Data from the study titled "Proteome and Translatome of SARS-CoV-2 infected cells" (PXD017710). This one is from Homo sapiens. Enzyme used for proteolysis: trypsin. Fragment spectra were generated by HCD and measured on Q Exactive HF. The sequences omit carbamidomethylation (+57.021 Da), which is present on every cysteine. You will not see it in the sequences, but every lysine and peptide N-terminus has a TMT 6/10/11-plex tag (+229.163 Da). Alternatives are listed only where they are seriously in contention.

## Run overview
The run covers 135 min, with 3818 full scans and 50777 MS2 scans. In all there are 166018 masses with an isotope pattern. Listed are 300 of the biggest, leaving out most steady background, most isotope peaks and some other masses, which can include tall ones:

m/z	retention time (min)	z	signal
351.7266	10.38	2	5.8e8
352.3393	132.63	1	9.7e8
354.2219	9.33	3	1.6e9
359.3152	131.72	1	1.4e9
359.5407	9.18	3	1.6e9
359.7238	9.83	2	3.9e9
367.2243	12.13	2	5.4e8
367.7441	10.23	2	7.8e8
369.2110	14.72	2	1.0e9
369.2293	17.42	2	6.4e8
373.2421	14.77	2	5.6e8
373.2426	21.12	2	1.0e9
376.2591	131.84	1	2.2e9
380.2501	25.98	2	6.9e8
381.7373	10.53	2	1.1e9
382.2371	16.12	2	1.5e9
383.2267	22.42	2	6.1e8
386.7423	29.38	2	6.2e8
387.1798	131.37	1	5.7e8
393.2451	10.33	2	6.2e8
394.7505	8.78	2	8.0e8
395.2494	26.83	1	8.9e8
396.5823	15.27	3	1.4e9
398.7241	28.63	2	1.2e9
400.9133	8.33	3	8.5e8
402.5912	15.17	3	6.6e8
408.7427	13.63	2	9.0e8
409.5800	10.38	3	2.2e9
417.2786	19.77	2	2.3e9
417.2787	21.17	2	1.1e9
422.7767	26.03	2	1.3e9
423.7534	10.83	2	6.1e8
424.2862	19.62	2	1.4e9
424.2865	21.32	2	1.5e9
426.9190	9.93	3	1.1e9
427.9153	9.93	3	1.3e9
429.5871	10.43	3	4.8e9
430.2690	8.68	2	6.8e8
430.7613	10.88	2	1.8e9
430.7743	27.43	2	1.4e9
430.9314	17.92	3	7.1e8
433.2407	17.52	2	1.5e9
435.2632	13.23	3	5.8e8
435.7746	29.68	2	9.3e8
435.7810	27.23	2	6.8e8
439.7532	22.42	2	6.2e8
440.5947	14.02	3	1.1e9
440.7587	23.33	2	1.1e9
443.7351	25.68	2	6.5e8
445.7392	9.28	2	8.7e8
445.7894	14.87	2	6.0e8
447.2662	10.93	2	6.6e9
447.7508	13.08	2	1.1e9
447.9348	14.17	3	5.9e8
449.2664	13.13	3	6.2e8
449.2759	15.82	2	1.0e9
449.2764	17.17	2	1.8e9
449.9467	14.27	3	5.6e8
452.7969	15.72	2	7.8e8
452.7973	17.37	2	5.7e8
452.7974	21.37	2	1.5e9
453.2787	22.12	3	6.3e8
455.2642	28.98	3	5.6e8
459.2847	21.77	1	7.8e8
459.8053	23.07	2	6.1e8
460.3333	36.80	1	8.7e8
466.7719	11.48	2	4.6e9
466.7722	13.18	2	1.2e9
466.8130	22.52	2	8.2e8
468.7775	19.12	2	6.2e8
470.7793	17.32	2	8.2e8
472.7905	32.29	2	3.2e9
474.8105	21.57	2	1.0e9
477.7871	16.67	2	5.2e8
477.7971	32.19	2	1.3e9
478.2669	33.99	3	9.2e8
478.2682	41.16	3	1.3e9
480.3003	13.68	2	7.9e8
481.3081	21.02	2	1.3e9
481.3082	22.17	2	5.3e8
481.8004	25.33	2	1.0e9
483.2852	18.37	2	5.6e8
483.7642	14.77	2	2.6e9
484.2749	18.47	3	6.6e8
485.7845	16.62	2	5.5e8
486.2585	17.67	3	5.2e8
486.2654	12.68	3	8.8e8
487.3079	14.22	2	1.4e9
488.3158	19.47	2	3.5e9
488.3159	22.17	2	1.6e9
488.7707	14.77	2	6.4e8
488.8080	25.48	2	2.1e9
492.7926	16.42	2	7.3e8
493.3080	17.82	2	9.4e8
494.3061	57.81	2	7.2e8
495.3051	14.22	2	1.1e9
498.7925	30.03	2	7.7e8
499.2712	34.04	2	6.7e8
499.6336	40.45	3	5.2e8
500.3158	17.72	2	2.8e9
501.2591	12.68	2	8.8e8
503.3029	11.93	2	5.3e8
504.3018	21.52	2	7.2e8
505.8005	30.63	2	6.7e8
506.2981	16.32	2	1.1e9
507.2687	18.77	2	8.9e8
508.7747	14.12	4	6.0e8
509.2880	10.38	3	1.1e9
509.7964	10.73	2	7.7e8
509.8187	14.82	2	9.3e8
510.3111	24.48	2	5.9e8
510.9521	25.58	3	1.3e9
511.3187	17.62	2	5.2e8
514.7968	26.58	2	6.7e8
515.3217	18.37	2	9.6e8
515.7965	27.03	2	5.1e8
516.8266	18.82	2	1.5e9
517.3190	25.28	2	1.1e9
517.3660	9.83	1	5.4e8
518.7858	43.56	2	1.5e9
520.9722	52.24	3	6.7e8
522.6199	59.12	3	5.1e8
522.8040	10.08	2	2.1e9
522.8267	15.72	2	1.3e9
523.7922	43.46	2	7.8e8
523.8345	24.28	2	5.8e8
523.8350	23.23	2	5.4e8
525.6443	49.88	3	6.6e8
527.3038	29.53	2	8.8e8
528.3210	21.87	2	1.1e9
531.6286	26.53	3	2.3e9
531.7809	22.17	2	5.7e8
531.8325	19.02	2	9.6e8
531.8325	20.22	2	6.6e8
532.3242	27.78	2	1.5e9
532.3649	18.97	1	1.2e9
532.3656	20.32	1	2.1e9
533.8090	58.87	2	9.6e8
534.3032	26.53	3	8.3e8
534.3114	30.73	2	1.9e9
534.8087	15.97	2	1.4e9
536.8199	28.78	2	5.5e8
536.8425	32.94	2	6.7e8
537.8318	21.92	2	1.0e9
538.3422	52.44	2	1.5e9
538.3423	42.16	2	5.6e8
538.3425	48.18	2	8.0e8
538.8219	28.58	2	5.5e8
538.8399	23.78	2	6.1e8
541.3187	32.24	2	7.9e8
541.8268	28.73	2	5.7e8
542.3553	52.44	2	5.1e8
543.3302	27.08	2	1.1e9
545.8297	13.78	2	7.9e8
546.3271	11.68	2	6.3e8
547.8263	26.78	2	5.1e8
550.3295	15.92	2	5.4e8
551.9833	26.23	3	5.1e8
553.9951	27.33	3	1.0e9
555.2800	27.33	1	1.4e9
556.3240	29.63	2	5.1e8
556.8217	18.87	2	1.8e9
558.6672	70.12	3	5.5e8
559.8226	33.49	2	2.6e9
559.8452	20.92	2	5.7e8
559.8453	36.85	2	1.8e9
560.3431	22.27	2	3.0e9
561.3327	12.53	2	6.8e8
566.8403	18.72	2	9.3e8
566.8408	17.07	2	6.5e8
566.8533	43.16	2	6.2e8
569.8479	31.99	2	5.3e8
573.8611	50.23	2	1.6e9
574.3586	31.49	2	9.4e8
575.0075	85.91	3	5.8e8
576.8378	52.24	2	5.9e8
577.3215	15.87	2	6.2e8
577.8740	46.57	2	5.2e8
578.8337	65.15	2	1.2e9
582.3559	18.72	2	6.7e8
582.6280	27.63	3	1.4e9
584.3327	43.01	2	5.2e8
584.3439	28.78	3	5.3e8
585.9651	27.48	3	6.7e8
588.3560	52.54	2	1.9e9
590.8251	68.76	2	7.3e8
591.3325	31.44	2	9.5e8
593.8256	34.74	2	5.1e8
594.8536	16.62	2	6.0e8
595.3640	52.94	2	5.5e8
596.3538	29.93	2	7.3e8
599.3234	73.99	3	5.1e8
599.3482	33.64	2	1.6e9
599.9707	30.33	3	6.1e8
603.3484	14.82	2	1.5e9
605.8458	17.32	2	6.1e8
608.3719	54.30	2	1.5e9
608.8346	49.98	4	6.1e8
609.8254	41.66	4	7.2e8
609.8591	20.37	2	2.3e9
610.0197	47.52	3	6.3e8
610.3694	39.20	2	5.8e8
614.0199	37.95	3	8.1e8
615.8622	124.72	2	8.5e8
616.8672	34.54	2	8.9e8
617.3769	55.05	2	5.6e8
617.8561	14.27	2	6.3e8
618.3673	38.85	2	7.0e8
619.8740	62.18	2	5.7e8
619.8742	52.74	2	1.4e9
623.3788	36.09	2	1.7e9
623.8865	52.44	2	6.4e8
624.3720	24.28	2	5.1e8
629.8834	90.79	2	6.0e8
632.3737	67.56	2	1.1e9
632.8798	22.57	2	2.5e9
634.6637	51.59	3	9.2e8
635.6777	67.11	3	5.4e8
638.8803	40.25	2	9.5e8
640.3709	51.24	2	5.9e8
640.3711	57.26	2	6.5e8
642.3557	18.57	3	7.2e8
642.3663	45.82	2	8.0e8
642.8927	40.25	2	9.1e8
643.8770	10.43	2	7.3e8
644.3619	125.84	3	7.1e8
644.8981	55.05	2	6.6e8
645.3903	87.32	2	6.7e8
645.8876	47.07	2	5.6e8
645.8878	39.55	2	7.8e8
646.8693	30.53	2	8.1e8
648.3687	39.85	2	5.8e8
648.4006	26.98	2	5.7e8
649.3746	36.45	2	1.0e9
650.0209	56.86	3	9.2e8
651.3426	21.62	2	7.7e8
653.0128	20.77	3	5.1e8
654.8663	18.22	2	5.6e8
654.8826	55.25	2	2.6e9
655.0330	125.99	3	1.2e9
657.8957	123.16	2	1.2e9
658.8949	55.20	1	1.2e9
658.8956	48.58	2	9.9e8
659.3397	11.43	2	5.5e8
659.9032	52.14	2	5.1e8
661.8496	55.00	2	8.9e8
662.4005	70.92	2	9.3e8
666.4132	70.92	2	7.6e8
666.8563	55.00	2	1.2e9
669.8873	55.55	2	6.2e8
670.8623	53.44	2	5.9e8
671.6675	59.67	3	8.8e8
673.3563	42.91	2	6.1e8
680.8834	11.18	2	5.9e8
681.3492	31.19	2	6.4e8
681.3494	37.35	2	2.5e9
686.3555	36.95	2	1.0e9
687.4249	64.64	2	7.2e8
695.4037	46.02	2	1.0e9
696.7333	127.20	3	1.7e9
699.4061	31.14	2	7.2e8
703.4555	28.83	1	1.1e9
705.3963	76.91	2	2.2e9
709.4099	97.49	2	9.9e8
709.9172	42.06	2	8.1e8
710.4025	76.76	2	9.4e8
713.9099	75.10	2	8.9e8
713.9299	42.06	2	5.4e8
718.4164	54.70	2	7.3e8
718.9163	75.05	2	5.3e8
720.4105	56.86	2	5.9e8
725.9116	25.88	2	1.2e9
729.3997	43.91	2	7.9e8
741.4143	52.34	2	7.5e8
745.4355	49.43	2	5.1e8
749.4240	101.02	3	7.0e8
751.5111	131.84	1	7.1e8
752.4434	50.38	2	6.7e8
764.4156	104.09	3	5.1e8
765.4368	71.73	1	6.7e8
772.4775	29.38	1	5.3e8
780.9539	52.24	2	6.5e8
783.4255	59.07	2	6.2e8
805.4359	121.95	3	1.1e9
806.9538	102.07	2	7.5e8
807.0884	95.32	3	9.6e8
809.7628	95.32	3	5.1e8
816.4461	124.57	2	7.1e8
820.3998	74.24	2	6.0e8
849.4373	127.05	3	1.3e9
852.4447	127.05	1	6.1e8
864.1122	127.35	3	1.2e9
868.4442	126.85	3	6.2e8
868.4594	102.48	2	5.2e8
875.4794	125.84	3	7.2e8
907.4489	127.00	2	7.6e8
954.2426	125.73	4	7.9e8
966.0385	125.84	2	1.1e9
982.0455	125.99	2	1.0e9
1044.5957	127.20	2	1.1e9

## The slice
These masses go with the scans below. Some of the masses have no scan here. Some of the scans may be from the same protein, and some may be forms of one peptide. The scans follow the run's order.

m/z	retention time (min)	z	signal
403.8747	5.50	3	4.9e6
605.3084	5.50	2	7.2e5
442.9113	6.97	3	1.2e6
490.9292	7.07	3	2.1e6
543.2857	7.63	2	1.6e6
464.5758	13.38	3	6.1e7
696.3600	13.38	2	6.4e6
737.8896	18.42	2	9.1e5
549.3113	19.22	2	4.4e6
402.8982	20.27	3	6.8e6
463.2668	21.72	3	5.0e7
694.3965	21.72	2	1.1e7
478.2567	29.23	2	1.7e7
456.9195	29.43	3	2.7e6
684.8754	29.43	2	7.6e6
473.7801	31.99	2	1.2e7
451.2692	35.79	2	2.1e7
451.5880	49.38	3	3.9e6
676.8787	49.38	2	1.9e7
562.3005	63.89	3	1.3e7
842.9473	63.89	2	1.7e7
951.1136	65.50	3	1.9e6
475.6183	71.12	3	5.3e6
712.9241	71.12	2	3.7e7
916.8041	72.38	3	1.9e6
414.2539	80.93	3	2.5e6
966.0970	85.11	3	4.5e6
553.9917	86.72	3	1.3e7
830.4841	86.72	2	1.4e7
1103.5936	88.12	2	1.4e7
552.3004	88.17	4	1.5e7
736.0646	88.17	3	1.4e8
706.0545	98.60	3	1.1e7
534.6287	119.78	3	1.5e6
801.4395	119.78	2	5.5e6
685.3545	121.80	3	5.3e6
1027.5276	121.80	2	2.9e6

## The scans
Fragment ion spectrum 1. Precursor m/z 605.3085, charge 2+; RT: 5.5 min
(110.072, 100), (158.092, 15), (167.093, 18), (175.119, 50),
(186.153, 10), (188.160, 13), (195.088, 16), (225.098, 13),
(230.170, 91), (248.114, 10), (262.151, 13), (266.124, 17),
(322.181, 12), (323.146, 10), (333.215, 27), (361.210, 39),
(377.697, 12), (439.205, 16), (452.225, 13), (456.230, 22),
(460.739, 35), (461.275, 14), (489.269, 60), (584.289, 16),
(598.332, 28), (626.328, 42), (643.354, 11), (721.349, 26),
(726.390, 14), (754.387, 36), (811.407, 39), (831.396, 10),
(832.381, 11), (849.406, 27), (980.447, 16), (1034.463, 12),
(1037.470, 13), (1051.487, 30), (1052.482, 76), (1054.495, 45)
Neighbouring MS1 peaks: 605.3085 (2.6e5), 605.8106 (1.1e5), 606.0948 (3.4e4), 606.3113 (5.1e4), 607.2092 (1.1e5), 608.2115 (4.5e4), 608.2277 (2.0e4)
Assignments: 110.072 imm(H) | 158.092 y1-NH3 | 167.093 int(GH-CO) | 175.119 y1 | 195.088 int(GH) | 225.098 int(HS) | 230.170 tag ion | 262.151 y2 | 266.124 int(QH) | 323.146 int(HQG) | 333.215 a1 | 361.210 b1 | 377.697 b4^2+ | 439.205 y4-NH3 | 456.230 y4 | 461.275 a2 | 489.269 b2 | 584.289 y5 | 598.332 a3 | 626.328 b3 | 721.349 y6 | 726.390 a4 | 754.387 b4 | 811.407 b5 | 831.396 y7-H2O | 832.381 y7-NH3 | 849.406 y7
Interpretation: MQHQGHSR (very strong, 99%)

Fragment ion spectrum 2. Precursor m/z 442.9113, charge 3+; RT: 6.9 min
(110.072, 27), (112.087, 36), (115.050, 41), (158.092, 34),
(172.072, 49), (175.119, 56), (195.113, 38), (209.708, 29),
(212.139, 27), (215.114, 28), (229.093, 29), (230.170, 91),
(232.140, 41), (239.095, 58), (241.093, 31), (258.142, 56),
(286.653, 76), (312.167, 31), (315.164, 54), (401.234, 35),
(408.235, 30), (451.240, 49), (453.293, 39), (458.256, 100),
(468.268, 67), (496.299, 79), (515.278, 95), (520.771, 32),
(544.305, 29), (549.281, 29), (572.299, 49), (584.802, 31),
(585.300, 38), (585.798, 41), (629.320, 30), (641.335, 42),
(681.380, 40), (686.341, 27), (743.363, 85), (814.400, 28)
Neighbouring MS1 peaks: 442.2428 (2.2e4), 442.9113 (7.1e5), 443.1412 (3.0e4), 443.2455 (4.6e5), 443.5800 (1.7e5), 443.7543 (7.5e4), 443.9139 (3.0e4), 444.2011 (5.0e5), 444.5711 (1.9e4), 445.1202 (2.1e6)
Assignments: 112.087 imm(R-NH3) | 115.050 int(GG) | 158.092 y1-NH3 | 172.072 int(GGG) | 175.119 y1 | 215.114 y2-NH3 | 229.093 int(GGGG) | 230.170 tag ion | 232.140 y2 | 401.234 b3 | 458.256 b4 | 496.299 y4-NH3 | 515.278 b5 | 520.771 y13^2+ | 544.305 a6 | 572.299 b6 | 629.320 b7 | 681.380 y7-NH3 | 686.341 b8 | 743.363 b9 | 814.400 b10
Interpretation: GGGGGGGGGAPR(me2)GR (strong, 85%)

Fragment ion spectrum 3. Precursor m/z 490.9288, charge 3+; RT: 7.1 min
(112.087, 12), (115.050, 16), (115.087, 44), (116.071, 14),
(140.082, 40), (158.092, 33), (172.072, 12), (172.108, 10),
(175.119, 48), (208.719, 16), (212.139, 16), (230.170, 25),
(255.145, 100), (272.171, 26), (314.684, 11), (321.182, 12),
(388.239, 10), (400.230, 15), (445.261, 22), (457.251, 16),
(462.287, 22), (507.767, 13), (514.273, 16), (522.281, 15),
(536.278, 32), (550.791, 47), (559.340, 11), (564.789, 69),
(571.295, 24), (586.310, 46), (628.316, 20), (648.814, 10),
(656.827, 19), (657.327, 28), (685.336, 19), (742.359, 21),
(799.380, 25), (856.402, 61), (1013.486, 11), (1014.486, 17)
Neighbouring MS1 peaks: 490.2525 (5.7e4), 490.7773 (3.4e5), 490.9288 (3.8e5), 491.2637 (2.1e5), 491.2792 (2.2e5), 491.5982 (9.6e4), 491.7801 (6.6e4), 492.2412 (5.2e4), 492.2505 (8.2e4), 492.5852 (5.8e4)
Assignments: 112.087 imm(R-NH3) | 115.050 int(GG) | 158.092 y1-NH3 | 172.072 int(GGG) | 172.108 y3^2+ | 175.119 y1 | 230.170 tag ion | 255.145 y2-NH3 | 272.171 y2 | 388.239 b2 | 400.230 y4 | 445.261 b3 | 457.251 y5 | 507.767 b11^2+ | 514.273 y6 | 536.278 b12^2+ | 564.789 b13^2+ | 571.295 y7 | 628.316 y8 | 685.336 y9 | 742.359 y10 | 799.380 y11 | 856.402 y12
Interpretation: GTGR(me)GGGGGGGGGAPR (strong, 90%)

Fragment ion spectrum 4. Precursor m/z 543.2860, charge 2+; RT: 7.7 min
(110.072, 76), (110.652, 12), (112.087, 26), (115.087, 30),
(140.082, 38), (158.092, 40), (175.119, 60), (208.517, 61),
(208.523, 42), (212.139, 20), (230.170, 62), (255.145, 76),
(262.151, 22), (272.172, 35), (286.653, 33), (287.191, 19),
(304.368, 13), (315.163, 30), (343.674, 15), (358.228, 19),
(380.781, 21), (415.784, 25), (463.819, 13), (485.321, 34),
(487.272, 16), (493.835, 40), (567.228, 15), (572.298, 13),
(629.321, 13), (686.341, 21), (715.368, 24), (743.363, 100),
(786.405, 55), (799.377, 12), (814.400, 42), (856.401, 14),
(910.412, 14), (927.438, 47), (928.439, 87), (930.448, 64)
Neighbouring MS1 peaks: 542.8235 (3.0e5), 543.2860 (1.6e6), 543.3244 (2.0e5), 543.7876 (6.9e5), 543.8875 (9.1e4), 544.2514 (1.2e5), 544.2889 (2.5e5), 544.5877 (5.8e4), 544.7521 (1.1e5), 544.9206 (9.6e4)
Compared with scan 2, this peptide measures about 241.15 Da lighter. Shared peaks include that scan's b6, b7, b8, b9, b10 and y1.
Assignments: 112.087 imm(R-NH3) | 158.092 y1-NH3 | 175.119 y1 | 230.170 tag ion | 255.145 y2-NH3 | 272.172 y2 | 287.191 b1 | 572.298 b6 | 629.321 b7 | 686.341 b8 | 715.368 a9 | 743.363 b9 | 786.405 a10 | 799.377 y11 | 814.400 b10
Interpretation: GGGGGGGGGAPR (very strong, 99%)

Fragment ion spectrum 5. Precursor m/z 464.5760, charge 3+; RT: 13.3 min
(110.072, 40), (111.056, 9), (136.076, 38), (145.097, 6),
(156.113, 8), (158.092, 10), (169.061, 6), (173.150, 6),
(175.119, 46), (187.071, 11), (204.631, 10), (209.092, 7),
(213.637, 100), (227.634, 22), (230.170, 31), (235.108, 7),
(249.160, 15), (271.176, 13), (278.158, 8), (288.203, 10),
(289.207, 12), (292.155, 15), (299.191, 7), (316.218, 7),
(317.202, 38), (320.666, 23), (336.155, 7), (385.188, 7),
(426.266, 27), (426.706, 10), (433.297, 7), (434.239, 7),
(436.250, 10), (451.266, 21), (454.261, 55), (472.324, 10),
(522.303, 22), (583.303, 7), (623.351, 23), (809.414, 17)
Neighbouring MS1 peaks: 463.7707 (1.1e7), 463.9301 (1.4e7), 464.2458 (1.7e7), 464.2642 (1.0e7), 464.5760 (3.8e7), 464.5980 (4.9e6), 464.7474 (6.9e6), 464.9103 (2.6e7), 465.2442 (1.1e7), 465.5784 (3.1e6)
Assignments: 110.072 imm(H) | 136.076 imm(Y) | 158.092 y1-NH3 | 169.061 int(EG-H2O) | 175.119 y1 | 187.071 int(EG) | 227.634 b2^2+ | 230.170 tag ion | 235.108 int(AY) | 271.176 y2-NH3 | 288.203 y2 | 289.207 a1 | 292.155 b3^2+ | 317.202 b1 | 320.666 b4^2+ | 336.155 int(TAY) | 385.188 b5^2+ | 426.266 a2 | 426.706 b6-H2O^2+ | 434.239 y3-NH3 | 436.250 b2-H2O | 451.266 y3 | 454.261 b2 | 522.303 y4 | 583.303 b3 | 623.351 y5 | 809.414 y7
Interpretation: SHEGETAYIR (very strong, 99%)

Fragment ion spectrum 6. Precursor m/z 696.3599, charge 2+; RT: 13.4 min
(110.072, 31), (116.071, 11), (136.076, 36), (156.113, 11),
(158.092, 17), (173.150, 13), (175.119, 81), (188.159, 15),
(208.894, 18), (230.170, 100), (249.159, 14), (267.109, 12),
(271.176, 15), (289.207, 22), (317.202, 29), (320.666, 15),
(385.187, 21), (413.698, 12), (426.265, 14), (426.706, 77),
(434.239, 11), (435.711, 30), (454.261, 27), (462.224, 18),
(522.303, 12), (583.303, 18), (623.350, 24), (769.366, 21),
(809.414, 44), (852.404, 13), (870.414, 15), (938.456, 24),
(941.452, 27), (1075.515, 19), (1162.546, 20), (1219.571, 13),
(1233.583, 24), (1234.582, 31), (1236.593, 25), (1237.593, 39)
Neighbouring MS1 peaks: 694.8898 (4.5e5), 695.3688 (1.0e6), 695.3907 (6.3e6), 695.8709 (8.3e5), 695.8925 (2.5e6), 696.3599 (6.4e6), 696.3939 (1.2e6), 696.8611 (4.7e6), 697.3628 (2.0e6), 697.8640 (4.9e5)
The same neutral mass as scan 5, at another charge and at about the same time. The peaks in common include scan 5's b1, b2, b3, b5^2+, y1, y4, y5 and y7.
Assignments: 110.072 imm(H) | 136.076 imm(Y) | 158.092 y1-NH3 | 175.119 y1 | 230.170 tag ion | 267.109 int(HE) | 271.176 y2-NH3 | 289.207 a1 | 317.202 b1 | 385.187 b5^2+ | 426.265 a2 | 426.706 b6-H2O^2+ | 434.239 y3-NH3 | 435.711 b6^2+ | 454.261 b2 | 462.224 b7-H2O^2+ | 522.303 y4 | 583.303 b3 | 623.350 y5 | 769.366 b5 | 809.414 y7 | 852.404 b6-H2O | 870.414 b6 | 938.456 y8 | 941.452 b7 | 1075.515 y9
Interpretation: SHEGETAYIR (very strong, 99%)

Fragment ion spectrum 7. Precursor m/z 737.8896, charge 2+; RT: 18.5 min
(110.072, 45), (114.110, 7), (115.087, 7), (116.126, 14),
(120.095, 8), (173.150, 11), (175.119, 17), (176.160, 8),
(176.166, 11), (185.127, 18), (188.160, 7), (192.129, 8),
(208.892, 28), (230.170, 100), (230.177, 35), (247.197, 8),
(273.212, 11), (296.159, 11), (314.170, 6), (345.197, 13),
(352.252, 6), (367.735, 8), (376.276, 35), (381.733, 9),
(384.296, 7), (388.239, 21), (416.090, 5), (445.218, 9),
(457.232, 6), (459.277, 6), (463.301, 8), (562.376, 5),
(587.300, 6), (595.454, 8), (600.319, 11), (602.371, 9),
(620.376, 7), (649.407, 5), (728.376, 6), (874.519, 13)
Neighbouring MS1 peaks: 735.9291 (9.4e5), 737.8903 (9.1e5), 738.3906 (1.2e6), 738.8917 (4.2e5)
Assignments: none made
Interpretation: unknown

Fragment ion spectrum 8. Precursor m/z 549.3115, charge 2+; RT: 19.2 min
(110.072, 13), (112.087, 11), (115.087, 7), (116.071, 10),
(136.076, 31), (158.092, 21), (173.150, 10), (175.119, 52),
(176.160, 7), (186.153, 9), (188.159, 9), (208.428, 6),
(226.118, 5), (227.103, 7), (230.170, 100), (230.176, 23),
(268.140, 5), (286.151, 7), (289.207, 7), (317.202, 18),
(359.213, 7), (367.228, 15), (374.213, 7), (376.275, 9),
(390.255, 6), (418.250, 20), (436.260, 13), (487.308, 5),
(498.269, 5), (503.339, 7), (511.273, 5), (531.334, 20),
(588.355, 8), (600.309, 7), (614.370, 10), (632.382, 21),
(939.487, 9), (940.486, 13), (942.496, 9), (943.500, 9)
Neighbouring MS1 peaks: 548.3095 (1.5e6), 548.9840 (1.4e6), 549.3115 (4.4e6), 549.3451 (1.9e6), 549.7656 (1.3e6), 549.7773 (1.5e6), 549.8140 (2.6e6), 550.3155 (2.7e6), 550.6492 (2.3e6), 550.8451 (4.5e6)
Assignments: 112.087 imm(R-NH3) | 136.076 imm(Y) | 158.092 y1-NH3 | 175.119 y1 | 230.170 tag ion | 286.151 y2-NH3 | 289.207 a1 | 317.202 b1 | 390.255 a2 | 418.250 b2 | 503.339 a3 | 531.334 b3 | 614.370 b4-H2O | 632.382 b4
Interpretation: STLTYQR (very strong, 99%)

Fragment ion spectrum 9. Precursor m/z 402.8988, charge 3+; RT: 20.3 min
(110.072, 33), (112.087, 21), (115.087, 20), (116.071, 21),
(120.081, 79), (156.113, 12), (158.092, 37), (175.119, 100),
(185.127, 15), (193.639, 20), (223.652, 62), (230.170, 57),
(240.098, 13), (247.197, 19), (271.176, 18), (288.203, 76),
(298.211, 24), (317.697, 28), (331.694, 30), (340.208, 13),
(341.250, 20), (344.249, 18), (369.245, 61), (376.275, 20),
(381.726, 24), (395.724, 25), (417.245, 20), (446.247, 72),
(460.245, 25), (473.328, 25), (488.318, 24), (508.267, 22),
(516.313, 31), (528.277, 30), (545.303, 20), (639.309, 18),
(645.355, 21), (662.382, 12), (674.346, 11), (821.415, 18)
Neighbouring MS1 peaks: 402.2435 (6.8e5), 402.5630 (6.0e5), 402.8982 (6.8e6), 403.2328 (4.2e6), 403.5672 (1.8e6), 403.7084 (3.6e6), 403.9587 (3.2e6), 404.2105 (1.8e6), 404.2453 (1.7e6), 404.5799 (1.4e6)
Assignments: 112.087 imm(R-NH3) | 120.081 imm(F) | 158.092 y1-NH3 | 175.119 y1 | 193.639 b1^2+ | 230.170 tag ion | 271.176 y2-NH3 | 288.203 y2 | 331.694 b3^2+ | 395.724 b4^2+ | 417.245 y3 | 460.245 b5^2+ | 516.313 b2-NH3 | 528.277 y4-NH3 | 545.303 y4 | 645.355 b3-NH3 | 662.382 b3 | 674.346 y5 | 821.415 y6
Interpretation: RFEQELR (very strong, 99%)

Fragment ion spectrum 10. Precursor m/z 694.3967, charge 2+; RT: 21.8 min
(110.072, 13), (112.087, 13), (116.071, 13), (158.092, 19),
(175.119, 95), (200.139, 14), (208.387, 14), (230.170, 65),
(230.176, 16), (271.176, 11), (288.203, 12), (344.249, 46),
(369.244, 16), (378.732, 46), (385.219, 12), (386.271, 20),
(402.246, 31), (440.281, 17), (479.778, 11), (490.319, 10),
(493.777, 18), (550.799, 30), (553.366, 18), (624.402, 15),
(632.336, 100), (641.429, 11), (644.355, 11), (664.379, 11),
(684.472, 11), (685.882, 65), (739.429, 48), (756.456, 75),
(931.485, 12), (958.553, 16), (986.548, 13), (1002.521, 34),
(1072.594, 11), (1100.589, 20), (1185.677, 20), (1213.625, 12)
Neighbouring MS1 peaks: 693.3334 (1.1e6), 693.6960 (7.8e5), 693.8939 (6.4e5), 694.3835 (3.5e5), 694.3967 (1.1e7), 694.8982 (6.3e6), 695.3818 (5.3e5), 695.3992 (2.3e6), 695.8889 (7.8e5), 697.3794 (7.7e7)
Assignments: 112.087 imm(R-NH3) | 158.092 y1-NH3 | 175.119 y1 | 230.170 tag ion | 271.176 y2-NH3 | 288.203 y2 | 378.732 b5^2+ | 385.219 y3-NH3 | 386.271 b1 | 402.246 y3 | 440.281 b2-NH3 | 493.777 b7^2+ | 550.799 b8^2+ | 553.366 b3-NH3 | 624.402 b4-NH3 | 632.336 y5 | 641.429 b4 | 685.882 prec-NH3^2+ | 739.429 b5-NH3 | 756.456 b5 | 931.485 y8 | 958.553 a7 | 986.548 b7 | 1002.521 y9 | 1072.594 a8 | 1100.589 b8
Interpretation: RALADTENLR (very strong, 99%)

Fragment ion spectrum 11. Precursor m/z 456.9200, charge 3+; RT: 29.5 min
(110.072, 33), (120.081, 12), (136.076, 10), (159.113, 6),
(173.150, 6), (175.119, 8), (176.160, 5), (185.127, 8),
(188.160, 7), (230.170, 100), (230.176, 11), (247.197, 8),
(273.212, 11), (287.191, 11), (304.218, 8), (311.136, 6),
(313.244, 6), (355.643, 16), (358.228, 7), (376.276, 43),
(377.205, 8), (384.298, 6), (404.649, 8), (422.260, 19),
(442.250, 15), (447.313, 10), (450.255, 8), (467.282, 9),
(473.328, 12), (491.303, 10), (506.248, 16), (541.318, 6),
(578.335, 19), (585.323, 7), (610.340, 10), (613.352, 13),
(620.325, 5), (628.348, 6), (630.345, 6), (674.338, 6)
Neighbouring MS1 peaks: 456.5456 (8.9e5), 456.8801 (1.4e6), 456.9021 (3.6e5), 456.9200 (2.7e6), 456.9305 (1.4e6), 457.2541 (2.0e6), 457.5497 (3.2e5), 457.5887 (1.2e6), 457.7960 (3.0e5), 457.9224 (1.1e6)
Assignments: 230.170 tag ion | 376.276 y1 | 377.205 b1 | 442.250 b2-CH4SO | 491.303 y2 | 506.248 b2 | 541.318 b3-CH4SO | 578.335 y3 | 628.348 b4-CH4SO | 674.338 b4-H2O
Interpretation: M(ox)EVSVSDK (very strong, 99%)

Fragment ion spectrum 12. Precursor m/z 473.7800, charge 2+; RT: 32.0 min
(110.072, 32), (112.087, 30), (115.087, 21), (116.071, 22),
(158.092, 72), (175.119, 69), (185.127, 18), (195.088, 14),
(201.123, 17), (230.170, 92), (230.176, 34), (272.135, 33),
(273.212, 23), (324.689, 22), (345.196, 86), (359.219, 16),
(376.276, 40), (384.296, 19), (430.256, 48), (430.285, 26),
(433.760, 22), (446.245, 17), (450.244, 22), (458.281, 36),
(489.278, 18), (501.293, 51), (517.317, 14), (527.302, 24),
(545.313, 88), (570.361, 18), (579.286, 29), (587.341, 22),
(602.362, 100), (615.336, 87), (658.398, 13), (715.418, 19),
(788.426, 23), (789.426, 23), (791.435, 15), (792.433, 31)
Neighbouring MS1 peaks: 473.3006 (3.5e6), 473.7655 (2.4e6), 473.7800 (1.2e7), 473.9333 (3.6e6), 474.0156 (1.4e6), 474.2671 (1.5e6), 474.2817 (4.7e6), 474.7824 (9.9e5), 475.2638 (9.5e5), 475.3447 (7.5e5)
Assignments: 112.087 imm(R-NH3) | 158.092 y1-NH3 | 175.119 y1 | 201.123 int(IS) | 230.170 tag ion | 272.135 y3-NH3 | 345.196 b1 | 430.285 a2 | 458.281 b2 | 489.278 y5 | 517.317 a3 | 527.302 b3-H2O | 545.313 b3 | 602.362 y6 | 658.398 b4 | 715.418 b5
Interpretation: DISIGGR (very strong, 99%)

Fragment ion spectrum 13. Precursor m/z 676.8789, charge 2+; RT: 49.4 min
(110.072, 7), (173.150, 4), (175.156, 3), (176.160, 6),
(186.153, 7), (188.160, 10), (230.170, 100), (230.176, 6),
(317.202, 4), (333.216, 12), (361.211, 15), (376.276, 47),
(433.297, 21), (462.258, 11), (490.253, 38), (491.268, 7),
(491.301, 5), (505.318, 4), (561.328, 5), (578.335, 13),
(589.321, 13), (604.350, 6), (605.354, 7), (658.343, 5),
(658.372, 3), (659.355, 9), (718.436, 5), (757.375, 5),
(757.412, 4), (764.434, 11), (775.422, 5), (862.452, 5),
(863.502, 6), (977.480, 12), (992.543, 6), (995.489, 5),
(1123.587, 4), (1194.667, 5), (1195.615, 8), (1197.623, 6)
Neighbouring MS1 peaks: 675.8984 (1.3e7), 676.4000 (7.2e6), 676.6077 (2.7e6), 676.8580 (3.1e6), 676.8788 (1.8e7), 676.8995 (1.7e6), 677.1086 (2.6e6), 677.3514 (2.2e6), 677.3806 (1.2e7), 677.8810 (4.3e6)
Relative to scan 11, this peptide measures about 15.99 Da lighter. Shared peaks include scan 11's y1, y2 and y3. Shifted by that mass: that scan's b1 to 361.211, b2 to 490.253.
Assignments: 230.170 tag ion | 333.216 a1 | 361.211 b1 | 376.276 y1 | 462.258 a2 | 490.253 b2 | 491.301 y2 | 561.328 a3 | 578.335 y3 | 589.321 b3 | 658.343 b4-H2O | 757.412 b5-H2O | 764.434 y5 | 775.422 b5 | 862.452 b6 | 863.502 y6 | 977.480 b7 | 992.543 y7
Interpretation: MEVSVSDK (very strong, 99%)

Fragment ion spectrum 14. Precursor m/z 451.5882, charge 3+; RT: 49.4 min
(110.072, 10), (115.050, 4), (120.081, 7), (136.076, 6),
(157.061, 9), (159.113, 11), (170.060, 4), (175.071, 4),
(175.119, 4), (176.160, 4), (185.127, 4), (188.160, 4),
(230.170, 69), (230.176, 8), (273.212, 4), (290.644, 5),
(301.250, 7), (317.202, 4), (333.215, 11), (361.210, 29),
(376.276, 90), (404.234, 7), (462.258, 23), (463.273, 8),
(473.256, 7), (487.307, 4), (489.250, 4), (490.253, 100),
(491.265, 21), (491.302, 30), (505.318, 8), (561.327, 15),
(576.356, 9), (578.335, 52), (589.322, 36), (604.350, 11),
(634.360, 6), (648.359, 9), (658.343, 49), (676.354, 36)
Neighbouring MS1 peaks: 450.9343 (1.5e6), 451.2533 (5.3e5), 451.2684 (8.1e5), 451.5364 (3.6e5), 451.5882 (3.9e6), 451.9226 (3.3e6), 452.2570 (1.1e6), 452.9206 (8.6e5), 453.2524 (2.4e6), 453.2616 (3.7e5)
Same neutral mass as scan 13, in a different charge state and at about the same time. Shared peaks include that scan's b1, b2, b3, y1, y2 and y3.
Assignments: 230.170 tag ion | 333.215 a1 | 361.210 b1 | 376.276 y1 | 462.258 a2 | 490.253 b2 | 491.302 y2 | 561.327 a3 | 578.335 y3 | 589.322 b3 | 648.359 a4 | 658.343 b4-H2O | 676.354 b4
Interpretation: MEVSVSDK (very strong, 99%)

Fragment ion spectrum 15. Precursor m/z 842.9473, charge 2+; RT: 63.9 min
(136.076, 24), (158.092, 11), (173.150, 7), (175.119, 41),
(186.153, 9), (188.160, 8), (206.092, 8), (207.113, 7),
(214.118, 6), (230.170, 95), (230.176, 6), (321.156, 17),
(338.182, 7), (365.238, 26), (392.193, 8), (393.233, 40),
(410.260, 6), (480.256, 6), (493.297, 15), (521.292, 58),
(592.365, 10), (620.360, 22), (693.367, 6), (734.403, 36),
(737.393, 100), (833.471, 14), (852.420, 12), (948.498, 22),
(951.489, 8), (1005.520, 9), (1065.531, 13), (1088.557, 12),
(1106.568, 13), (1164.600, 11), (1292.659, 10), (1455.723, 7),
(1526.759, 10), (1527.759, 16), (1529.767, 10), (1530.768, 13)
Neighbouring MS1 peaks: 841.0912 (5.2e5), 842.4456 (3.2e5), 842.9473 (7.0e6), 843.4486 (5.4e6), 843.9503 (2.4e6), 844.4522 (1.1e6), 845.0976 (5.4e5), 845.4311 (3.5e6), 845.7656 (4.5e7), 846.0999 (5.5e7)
Assignments: 136.076 imm(Y) | 158.092 y1-NH3 | 175.119 y1 | 214.118 int(VN) | 230.170 tag ion | 321.156 y2-NH3 | 338.182 y2 | 365.238 a1 | 392.193 y3-NH3 | 393.233 b1 | 480.256 y4 | 493.297 a2 | 521.292 b2 | 592.365 a3 | 620.360 b3 | 734.403 b4 | 737.393 y7 | 833.471 b5 | 852.420 y8 | 948.498 b6 | 951.489 y9 | 1005.520 b7 | 1065.531 y10 | 1088.557 b8-H2O | 1106.568 b8 | 1164.600 y11 | 1292.659 y12
Interpretation: YQVNVDGTVAAYR (very strong, 99%)

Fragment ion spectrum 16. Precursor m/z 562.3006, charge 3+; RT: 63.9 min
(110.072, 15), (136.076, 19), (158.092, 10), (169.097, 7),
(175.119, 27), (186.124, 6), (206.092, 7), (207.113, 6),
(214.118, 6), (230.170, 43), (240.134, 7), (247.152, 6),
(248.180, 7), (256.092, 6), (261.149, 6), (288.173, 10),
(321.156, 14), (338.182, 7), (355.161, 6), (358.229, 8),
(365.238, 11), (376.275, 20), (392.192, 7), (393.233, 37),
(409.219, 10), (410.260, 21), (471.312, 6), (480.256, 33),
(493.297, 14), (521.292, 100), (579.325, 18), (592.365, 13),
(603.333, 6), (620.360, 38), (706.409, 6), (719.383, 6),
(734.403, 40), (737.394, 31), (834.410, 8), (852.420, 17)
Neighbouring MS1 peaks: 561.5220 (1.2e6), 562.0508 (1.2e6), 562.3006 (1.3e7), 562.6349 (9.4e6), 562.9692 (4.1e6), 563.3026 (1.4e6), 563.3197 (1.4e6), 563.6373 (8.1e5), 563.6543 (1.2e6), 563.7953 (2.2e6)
Same neutral mass as scan 15, at another charge and at about the same time. Recurring here: scan 15's b2, b3, b4, y1, y2, y4, y7 and y8.
Assignments: 136.076 imm(Y) | 158.092 y1-NH3 | 175.119 y1 | 186.124 int(VN-CO) | 214.118 int(VN) | 230.170 tag ion | 321.156 y2-NH3 | 338.182 y2 | 365.238 a1 | 392.192 y3-NH3 | 393.233 b1 | 409.219 y3 | 480.256 y4 | 493.297 a2 | 521.292 b2 | 579.325 y5 | 592.365 a3 | 603.333 b3-NH3 | 620.360 b3 | 706.409 a4 | 719.383 y7-H2O | 734.403 b4 | 737.394 y7 | 834.410 y8-H2O | 852.420 y8
Interpretation: YQVNVDGTVAAYR (very strong, 99%)

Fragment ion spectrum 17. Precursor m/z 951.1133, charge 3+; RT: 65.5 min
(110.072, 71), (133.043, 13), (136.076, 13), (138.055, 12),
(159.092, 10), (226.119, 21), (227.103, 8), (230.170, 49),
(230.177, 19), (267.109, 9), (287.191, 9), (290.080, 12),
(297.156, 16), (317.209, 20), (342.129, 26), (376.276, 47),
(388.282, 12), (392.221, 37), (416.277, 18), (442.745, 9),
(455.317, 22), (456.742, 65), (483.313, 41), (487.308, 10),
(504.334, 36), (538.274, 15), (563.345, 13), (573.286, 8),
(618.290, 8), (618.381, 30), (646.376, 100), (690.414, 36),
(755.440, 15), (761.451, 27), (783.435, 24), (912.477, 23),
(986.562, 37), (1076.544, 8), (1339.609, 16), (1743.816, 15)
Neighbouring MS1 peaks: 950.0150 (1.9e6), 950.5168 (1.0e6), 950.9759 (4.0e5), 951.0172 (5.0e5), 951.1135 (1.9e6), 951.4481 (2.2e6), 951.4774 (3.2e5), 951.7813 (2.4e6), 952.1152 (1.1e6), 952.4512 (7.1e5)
Assignments: 110.072 imm(H) | 133.043 imm(C(cam)) | 136.076 imm(Y) | 159.092 imm(W) | 226.119 int(PQ) | 227.103 int(PE) | 230.170 tag ion | 267.109 int(HE) | 287.191 b1 | 290.080 int(CE) | 297.156 int(PQA) | 342.129 int(PED) | 376.276 y1 | 392.221 b5^2+ | 455.317 a3 | 456.742 b6^2+ | 483.313 b3 | 487.308 y2-NH3 | 504.334 y2 | 538.274 b7^2+ | 618.290 b8^2+ | 618.381 a4 | 646.376 b4 | 690.414 y3 | 755.440 a5 | 761.451 y4 | 783.435 b5 | 912.477 b6 | 986.562 y6
Interpretation: GPVYHEYCECPEDPQAWQK (very strong, 99%)

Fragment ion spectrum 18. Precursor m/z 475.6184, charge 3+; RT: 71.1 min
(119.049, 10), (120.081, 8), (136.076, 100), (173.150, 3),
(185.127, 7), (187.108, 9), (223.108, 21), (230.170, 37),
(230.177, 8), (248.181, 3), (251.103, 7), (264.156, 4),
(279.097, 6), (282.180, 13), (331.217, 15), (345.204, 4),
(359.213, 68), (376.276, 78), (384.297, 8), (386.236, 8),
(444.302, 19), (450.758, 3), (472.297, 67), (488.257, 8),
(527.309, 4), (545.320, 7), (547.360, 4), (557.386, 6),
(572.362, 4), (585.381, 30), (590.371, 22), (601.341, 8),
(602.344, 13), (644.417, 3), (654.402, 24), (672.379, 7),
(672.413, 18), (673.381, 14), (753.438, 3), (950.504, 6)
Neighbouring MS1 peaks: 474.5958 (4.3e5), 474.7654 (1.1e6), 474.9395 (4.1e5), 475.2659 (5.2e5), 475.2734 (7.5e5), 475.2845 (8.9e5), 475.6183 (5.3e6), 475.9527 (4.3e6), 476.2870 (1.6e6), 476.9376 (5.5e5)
Assignments: 136.076 imm(Y) | 223.108 int(SY-CO) | 230.170 tag ion | 251.103 int(SY) | 279.097 int(YD) | 331.217 a1 | 359.213 b1 | 376.276 y1 | 444.302 a2 | 472.297 b2 | 557.386 a3 | 572.362 y3-H2O | 585.381 b3 | 590.371 y3 | 644.417 a4 | 654.402 b4-H2O | 672.413 b4 | 753.438 y4 | 950.504 b6
Interpretation: EIISYDVK (very strong, 99%)

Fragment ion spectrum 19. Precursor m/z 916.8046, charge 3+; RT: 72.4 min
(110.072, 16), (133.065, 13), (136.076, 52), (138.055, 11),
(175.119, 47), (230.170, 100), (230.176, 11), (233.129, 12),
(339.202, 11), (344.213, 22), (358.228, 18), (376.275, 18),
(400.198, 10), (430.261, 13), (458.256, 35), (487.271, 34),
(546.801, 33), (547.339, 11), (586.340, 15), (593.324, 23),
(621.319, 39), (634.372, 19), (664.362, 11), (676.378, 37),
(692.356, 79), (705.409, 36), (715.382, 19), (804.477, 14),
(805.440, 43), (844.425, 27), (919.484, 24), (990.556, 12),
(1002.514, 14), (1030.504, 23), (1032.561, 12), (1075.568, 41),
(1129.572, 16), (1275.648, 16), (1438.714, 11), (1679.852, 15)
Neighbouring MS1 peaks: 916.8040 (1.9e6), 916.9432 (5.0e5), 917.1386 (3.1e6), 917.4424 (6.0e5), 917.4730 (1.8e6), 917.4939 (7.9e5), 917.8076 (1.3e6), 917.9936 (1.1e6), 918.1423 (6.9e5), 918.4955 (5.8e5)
Assignments: 136.076 imm(Y) | 175.119 y1 | 230.170 tag ion | 339.202 int(PIQ) | 344.213 b1 | 430.261 a2 | 458.256 b2 | 546.801 y8^2+ | 593.324 a3 | 621.319 b3 | 664.362 a4 | 676.378 y5 | 692.356 b4 | 805.440 b5 | 919.484 b6 | 1002.514 b7-H2O | 1075.568 y8-NH3 | 1275.648 b10-H2O | 1438.714 b11-H2O
Interpretation: NNYALNTTATYAEPYRPIQYR (strong, 90%)

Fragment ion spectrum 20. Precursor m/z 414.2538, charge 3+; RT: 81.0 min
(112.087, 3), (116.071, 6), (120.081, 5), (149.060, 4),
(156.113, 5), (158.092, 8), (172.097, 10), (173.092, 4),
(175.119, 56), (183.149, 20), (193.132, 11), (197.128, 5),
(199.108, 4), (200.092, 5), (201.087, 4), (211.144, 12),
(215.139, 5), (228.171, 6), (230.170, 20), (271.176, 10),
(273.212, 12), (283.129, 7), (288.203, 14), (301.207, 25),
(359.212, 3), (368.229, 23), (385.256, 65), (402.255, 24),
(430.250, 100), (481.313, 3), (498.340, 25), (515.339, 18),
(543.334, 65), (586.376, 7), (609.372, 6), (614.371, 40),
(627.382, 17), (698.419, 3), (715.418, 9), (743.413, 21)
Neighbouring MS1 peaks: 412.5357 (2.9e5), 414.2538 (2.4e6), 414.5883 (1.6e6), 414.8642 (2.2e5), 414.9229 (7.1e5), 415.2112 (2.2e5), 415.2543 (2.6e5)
Assignments: 112.087 imm(R-NH3) | 158.092 y1-NH3 | 173.092 int(AE-CO) | 175.119 y1 | 183.149 int(LP-CO) | 193.132 y3^2+ | 201.087 int(AE) | 211.144 int(LP) | 230.170 tag ion | 271.176 y2-NH3 | 273.212 a1 | 288.203 y2 | 301.207 b1 | 368.229 y3-NH3 | 385.256 y3 | 402.255 a2 | 430.250 b2 | 481.313 y4-NH3 | 498.340 y4 | 515.339 a3 | 543.334 b3 | 586.376 a4 | 609.372 y5-H2O | 614.371 b4 | 627.382 y5 | 698.419 y6 | 715.418 a5 | 743.413 b5
Interpretation: AELAELPLR (very strong, 99%)

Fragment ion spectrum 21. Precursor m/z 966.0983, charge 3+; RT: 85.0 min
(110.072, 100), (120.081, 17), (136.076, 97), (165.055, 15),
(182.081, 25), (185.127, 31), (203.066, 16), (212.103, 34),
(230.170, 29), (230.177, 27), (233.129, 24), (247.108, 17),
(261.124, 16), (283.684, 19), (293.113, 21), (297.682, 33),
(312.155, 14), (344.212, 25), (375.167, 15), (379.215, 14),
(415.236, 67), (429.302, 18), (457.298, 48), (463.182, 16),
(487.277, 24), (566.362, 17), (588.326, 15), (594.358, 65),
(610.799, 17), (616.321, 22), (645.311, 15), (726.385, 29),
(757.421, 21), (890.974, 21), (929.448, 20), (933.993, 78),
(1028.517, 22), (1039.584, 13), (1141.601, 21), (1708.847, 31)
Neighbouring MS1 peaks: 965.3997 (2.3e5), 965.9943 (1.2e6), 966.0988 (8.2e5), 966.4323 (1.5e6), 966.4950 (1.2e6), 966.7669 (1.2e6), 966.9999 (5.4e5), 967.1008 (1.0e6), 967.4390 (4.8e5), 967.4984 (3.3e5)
Assignments: 110.072 imm(H) | 120.081 imm(F) | 136.076 imm(Y) | 182.081 y1 | 203.066 int(SD) | 212.103 int(PN) | 230.170 tag ion | 233.129 int(YP-CO) | 261.124 int(YP) | 293.113 y2-H2O | 297.682 b3^2+ | 344.212 b1 | 375.167 int(PNY) | 379.215 b4^2+ | 429.302 a2 | 457.298 b2 | 463.182 int(PYSD) | 566.362 a3 | 594.358 b3 | 610.799 b8^2+ | 645.311 b9-H2O^2+ | 757.421 b4
Interpretation: NLHYFNSDSFASHPNYPYSDEY (strong, 90%)

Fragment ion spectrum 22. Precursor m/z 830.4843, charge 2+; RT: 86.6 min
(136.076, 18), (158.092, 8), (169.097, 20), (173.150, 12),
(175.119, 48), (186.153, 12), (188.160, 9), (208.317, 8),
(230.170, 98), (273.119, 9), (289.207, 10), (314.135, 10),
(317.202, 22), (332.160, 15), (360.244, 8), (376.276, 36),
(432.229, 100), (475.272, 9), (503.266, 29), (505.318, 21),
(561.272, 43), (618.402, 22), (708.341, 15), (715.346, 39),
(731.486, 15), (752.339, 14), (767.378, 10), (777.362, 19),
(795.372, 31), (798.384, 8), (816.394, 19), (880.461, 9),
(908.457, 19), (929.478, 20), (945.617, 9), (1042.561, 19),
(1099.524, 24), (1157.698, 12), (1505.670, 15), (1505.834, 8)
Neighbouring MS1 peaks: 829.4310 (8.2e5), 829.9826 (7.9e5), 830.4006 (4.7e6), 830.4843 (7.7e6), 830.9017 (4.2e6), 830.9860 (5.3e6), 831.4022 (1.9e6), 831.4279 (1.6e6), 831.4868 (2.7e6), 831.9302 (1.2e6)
Assignments: 169.097 int(AP) | 230.170 tag ion | 289.207 a1 | 314.135 int(PDT) | 317.202 b1 | 376.276 y1 | 432.229 b2 | 475.272 a3 | 503.266 b3 | 505.318 y2 | 618.402 y3 | 715.346 b5 | 731.486 y4 | 798.384 b6-H2O | 816.394 b6 | 929.478 b7 | 945.617 y6 | 1042.561 b8 | 1157.698 y8
Interpretation: SDAPDTLLLEK (very strong, 99%)
Likely interfering peptide: SEDFSLPAYMDR (2+, m/z 830.40): 175.119 y1 | 561.272 b3 | 708.341 b4 | 752.339 y6 | 795.372 b5 | 908.457 b6 | 1099.524 y9

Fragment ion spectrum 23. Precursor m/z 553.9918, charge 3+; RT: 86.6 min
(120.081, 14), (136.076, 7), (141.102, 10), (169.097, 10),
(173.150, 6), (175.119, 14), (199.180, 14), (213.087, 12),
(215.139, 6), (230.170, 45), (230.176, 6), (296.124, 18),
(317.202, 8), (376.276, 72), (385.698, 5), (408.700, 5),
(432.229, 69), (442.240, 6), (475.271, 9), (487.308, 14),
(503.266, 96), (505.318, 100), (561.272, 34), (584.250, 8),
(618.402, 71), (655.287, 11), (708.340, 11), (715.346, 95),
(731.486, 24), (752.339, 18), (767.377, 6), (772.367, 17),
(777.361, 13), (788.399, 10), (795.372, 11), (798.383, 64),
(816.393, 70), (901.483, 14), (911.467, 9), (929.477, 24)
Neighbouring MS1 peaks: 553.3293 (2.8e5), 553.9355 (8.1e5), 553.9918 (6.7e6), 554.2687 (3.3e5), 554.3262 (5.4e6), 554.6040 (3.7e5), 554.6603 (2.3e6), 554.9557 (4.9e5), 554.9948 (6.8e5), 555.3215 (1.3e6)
The same neutral mass as scan 22, in a different charge state and at about the same time. The peaks in common include that scan's b3, b5, b6, b7, y1, y2, y3 and y4.
Assignments: 141.102 int(AP-CO) | 169.097 int(AP) | 213.087 int(PD) | 215.139 int(TL) | 230.170 tag ion | 317.202 b1 | 376.276 y1 | 432.229 b2 | 475.271 a3 | 487.308 y2-H2O | 503.266 b3 | 505.318 y2 | 618.402 y3 | 715.346 b5 | 731.486 y4 | 788.399 a6 | 798.383 b6-H2O | 816.393 b6 | 901.483 a7 | 911.467 b7-H2O | 929.477 b7
Interpretation: SDAPDTLLLEK (very strong, 99%)

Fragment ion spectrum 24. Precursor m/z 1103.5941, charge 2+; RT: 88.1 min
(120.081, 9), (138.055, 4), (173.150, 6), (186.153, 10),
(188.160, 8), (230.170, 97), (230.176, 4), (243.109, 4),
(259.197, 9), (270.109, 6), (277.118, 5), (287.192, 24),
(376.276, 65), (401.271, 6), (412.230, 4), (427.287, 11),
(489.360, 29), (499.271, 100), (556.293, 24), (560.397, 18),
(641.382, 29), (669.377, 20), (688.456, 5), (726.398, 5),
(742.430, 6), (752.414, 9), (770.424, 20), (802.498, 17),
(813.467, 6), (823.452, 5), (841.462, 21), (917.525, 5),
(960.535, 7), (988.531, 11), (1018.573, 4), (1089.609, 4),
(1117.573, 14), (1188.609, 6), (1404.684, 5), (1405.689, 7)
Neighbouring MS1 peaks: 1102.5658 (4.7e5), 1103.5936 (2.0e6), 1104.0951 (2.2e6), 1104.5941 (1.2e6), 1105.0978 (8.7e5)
Assignments: 120.081 imm(F) | 230.170 tag ion | 243.109 int(NQ) | 259.197 a1 | 270.109 int(PDG) | 277.118 int(FE) | 287.192 b1 | 376.276 y1 | 489.360 y2 | 499.271 b3 | 556.293 b4 | 560.397 y3 | 641.382 a5 | 669.377 b5 | 688.456 y4 | 742.430 a6 | 752.414 b6-H2O | 770.424 b6 | 802.498 y5 | 813.467 a7 | 823.452 b7-H2O | 841.462 b7 | 917.525 y6 | 960.535 a8 | 988.531 b8 | 1018.573 y7 | 1089.609 y8 | 1117.573 b9 | 1188.609 b10 | 1404.684 b12 | 1405.689 b12 isotope
Interpretation: GPDGLTAFEATDNQAIK (very strong, 99%)

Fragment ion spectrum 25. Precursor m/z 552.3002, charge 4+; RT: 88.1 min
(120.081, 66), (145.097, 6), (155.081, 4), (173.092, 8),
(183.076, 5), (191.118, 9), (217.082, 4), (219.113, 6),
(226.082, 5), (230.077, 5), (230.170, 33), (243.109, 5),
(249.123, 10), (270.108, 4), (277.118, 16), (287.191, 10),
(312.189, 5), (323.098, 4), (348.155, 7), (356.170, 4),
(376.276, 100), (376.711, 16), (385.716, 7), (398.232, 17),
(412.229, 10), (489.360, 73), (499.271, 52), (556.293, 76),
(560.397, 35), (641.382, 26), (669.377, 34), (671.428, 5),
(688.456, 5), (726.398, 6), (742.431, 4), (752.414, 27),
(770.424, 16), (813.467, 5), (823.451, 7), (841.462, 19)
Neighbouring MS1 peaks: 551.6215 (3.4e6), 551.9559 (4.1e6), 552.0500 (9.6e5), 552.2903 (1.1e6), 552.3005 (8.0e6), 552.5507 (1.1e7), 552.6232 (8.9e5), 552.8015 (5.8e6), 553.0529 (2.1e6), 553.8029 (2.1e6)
The same neutral mass as scan 24, at another charge and at about the same time. Recurring here: that scan's b4, b5, b6, b7, y1, y2, y3 and y4.
Assignments: 120.081 imm(F) | 145.097 int(TA-CO) | 155.081 int(TA-H2O) | 173.092 int(TA) | 191.118 int(AF-CO) | 217.082 int(TD) | 219.113 int(AF) | 230.077 int(DN) | 230.170 tag ion | 243.109 int(NQ) | 249.123 int(FE-CO) | 270.108 int(PDG) | 277.118 int(FE) | 287.191 b1 | 348.155 int(AFE) | 376.276 y1 | 489.360 y2 | 499.271 b3 | 556.293 b4 | 560.397 y3 | 641.382 a5 | 669.377 b5 | 671.428 y4-NH3 | 688.456 y4 | 742.431 a6 | 752.414 b6-H2O | 770.424 b6 | 813.467 a7 | 823.451 b7-H2O | 841.462 b7
Interpretation: GPDGLTAFEATDNQAIK (very strong, 99%)

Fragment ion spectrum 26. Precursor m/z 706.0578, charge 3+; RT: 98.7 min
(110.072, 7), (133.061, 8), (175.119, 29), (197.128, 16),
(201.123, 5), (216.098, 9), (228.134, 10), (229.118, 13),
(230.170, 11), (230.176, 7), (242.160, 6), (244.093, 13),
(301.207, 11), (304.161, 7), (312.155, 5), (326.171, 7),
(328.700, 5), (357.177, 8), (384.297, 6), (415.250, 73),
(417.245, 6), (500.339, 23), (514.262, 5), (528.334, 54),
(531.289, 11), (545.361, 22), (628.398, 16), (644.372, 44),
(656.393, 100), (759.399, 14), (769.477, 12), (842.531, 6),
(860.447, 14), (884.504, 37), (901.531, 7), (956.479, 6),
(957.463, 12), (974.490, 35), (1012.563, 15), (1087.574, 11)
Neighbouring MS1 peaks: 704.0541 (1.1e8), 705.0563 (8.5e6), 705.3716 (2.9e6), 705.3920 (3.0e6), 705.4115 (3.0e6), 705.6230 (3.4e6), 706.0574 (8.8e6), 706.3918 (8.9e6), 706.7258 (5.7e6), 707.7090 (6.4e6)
Assignments: 110.072 imm(H) | 175.119 y1 | 201.123 int(VE-CO) | 229.118 int(VE) | 230.170 tag ion | 415.250 b2 | 500.339 a3 | 528.334 b3 | 628.398 a4 | 656.393 b4 | 769.477 b5
Interpretation: GQLQLVEGNFRHTETR at M+2 (weak, 60%)

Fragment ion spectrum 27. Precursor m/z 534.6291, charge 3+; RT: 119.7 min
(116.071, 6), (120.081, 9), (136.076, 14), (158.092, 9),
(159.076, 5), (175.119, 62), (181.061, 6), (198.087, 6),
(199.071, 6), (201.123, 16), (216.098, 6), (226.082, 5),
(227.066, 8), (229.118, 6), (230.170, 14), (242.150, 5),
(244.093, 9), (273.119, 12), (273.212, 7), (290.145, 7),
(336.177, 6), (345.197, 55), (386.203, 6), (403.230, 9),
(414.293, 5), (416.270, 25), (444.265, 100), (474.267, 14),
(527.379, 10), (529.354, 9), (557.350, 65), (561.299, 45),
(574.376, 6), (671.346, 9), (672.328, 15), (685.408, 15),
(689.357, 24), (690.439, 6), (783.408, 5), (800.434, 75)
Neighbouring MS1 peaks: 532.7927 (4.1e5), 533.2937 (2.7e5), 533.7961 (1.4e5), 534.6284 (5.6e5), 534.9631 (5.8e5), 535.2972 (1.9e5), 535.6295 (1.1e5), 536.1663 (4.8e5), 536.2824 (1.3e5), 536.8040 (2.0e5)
Assignments: 158.092 y1-NH3 | 159.076 int(SA) | 175.119 y1 | 198.087 int(QS-H2O) | 201.123 int(DL-CO) | 216.098 int(QS) | 229.118 int(DL) | 230.170 tag ion | 242.150 int(LQ) | 244.093 int(QD) | 273.119 y2-NH3 | 290.145 y2 | 336.177 y6-H2O^2+ | 345.197 b1 | 386.203 y3-NH3 | 403.230 y3 | 416.270 a2 | 444.265 b2 | 474.267 y4 | 529.354 a3 | 557.350 b3 | 561.299 y5 | 671.346 y6-H2O | 672.328 y6-NH3 | 685.408 b4 | 689.357 y6 | 783.408 b5-NH3 | 800.434 b5
Interpretation: DVLQDLQSALDR (very strong, 99%)

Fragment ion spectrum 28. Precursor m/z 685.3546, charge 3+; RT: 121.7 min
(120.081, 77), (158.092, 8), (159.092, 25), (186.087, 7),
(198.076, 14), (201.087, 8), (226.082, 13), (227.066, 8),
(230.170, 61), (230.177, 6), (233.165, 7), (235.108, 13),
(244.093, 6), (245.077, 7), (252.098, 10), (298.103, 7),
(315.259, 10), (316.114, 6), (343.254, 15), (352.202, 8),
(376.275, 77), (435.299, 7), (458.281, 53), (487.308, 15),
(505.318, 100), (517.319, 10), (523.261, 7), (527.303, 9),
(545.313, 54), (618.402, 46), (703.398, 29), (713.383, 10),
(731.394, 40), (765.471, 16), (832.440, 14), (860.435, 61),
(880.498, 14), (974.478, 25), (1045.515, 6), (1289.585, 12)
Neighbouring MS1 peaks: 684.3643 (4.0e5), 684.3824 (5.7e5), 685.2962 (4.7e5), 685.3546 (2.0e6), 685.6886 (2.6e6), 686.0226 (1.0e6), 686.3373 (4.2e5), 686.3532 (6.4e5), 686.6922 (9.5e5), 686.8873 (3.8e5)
Assignments: 120.081 imm(F) | 158.092 int(NA-CO) | 159.092 imm(W) | 186.087 int(NA) | 201.087 int(AE) | 226.082 int(EN-H2O) | 227.066 int(ED-H2O) | 230.170 tag ion | 244.093 int(EN) | 245.077 int(ED) | 298.103 int(AED-H2O) | 315.259 a1 | 316.114 int(AED) | 343.254 b1 | 376.275 y1 | 458.281 b2 | 487.308 y2-H2O | 505.318 y2 | 517.319 a3 | 527.303 b3-H2O | 545.313 b3 | 618.402 y3 | 703.398 a4 | 713.383 b4-H2O | 731.394 b4 | 765.471 y4 | 832.440 a5 | 860.435 b5 | 880.498 y5 | 974.478 b6 | 1045.515 b7 | 1289.585 b9
Interpretation: IDSWENAEDFLEK (very strong, 99%)

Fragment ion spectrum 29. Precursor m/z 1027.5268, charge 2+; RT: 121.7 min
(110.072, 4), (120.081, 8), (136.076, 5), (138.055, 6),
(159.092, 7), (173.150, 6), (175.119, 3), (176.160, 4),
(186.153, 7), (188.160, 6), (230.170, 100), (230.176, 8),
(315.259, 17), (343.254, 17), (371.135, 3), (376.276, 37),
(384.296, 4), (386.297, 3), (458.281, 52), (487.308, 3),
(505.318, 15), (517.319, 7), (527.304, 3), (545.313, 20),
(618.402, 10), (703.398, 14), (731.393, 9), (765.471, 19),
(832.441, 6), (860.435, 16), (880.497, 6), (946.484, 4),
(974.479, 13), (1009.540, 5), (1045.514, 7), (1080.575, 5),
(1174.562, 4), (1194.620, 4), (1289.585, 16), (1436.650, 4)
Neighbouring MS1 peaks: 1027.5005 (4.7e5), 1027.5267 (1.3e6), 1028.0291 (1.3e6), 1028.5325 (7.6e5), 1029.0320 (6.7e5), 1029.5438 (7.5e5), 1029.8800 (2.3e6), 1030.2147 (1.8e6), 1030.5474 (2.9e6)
Same neutral mass as scan 28, at another charge and at about the same time. Recurring here: that scan's b6, b7, b9, y1, y2, y3, y4 and y5.
Assignments: 120.081 imm(F) | 159.092 imm(W) | 230.170 tag ion | 315.259 a1 | 343.254 b1 | 376.276 y1 | 458.281 b2 | 487.308 y2-H2O | 505.318 y2 | 517.319 a3 | 527.304 b3-H2O | 545.313 b3 | 618.402 y3 | 703.398 a4 | 731.393 b4 | 765.471 y4 | 832.441 a5 | 860.435 b5 | 880.497 y5 | 946.484 a6 | 974.479 b6 | 1009.540 y6 | 1045.514 b7 | 1080.575 y7 | 1174.562 b8 | 1194.620 y8 | 1289.585 b9 | 1436.650 b10
Interpretation: IDSWENAEDFLEK (very strong, 99%)

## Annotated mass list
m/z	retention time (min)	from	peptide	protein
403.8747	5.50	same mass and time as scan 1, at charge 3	MQHQGHSR	VPS35
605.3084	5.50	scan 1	MQHQGHSR	VPS35
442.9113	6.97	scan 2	GGGGGGGGGAPR(me2)GR	SRSF1
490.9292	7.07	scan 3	GTGR(me)GGGGGGGGGAPR	SRSF1
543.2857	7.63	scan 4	GGGGGGGGGAPR	SRSF1
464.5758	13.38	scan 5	SHEGETAYIR	SRSF1
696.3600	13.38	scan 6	SHEGETAYIR	SRSF1
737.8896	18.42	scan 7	not assigned	-
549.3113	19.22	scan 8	STLTYQR	PKP4
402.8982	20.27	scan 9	RFEQELR	LAMA5
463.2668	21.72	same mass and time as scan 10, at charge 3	RALADTENLR	GRPEL1
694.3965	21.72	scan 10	RALADTENLR	GRPEL1
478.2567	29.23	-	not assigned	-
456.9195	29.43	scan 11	M(ox)EVSVSDK	CMAS
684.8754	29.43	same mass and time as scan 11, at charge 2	M(ox)EVSVSDK	CMAS
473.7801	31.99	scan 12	DISIGGR	LAMA5
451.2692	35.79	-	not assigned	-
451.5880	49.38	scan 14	MEVSVSDK	CMAS
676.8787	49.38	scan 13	MEVSVSDK	CMAS
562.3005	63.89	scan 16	YQVNVDGTVAAYR	POGLUT3
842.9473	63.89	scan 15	YQVNVDGTVAAYR	POGLUT3
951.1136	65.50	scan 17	GPVYHEYCECPEDPQAWQK	POGLUT3
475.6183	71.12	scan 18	EIISYDVK	CMAS
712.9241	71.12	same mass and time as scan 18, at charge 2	EIISYDVK	CMAS
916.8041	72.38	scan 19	NNYALNTTATYAEPYRPIQYR	PKP4
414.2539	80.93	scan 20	AELAELPLR	VPS35
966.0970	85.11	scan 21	NLHYFNSDSFASHPNYPYSDEY	AKR1C3
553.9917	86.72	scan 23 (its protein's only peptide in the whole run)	SDAPDTLLLEK	RABGGTB (rests on one peptide)
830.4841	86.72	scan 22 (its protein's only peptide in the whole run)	SDAPDTLLLEK	RABGGTB (rests on one peptide)
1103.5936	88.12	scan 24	GPDGLTAFEATDNQAIK	MTPN
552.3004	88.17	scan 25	GPDGLTAFEATDNQAIK	MTPN
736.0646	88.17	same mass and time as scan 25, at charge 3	GPDGLTAFEATDNQAIK	MTPN
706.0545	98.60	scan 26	GQLQLVEGNFRHTETR at M+2 (uncertain)	LAMA5, if the peptide is right
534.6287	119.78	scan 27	DVLQDLQSALDR	MACC1
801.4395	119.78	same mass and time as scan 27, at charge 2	DVLQDLQSALDR	MACC1
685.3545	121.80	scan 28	IDSWENAEDFLEK	GNL2
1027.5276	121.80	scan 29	IDSWENAEDFLEK	GNL2

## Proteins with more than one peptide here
- Scans 1 and 20: 2 peptides of Vacuolar protein sorting-associated protein 35 (VPS35, Q96QK1). These scans cover residues 197-204 and 574-582 of its 796 residues.
- Scans 2, 3, 4, 5 and 6: 4 peptides of Serine/arginine-rich splicing factor 1 (SRSF1, Q07955). These scans cover residues 94-111 and 182-191 of its 248 residues.
- Scans 8 and 19: 2 peptides of Plakophilin-4 (PKP4, Q99569). These scans cover residues 461-488 of its 1192 residues.
- Scans 9 and 12: 2 peptides of Laminin subunit alpha-5 (LAMA5, O15230). These scans cover residues 293-299 and 2965-2971 of its 3695 residues. Scan 26 may belong here too.
- Scans 11, 13, 14 and 18: 2 peptides of N-acylneuraminate cytidylyltransferase (CMAS, Q8NFW8). These scans cover residues 299-306 and 343-350 of its 434 residues.
- Scans 15, 16 and 17: 2 peptides of Protein O-glucosyltransferase 3 (POGLUT3, Q7Z4H8). These scans cover residues 134-152 and 369-381 of its 507 residues.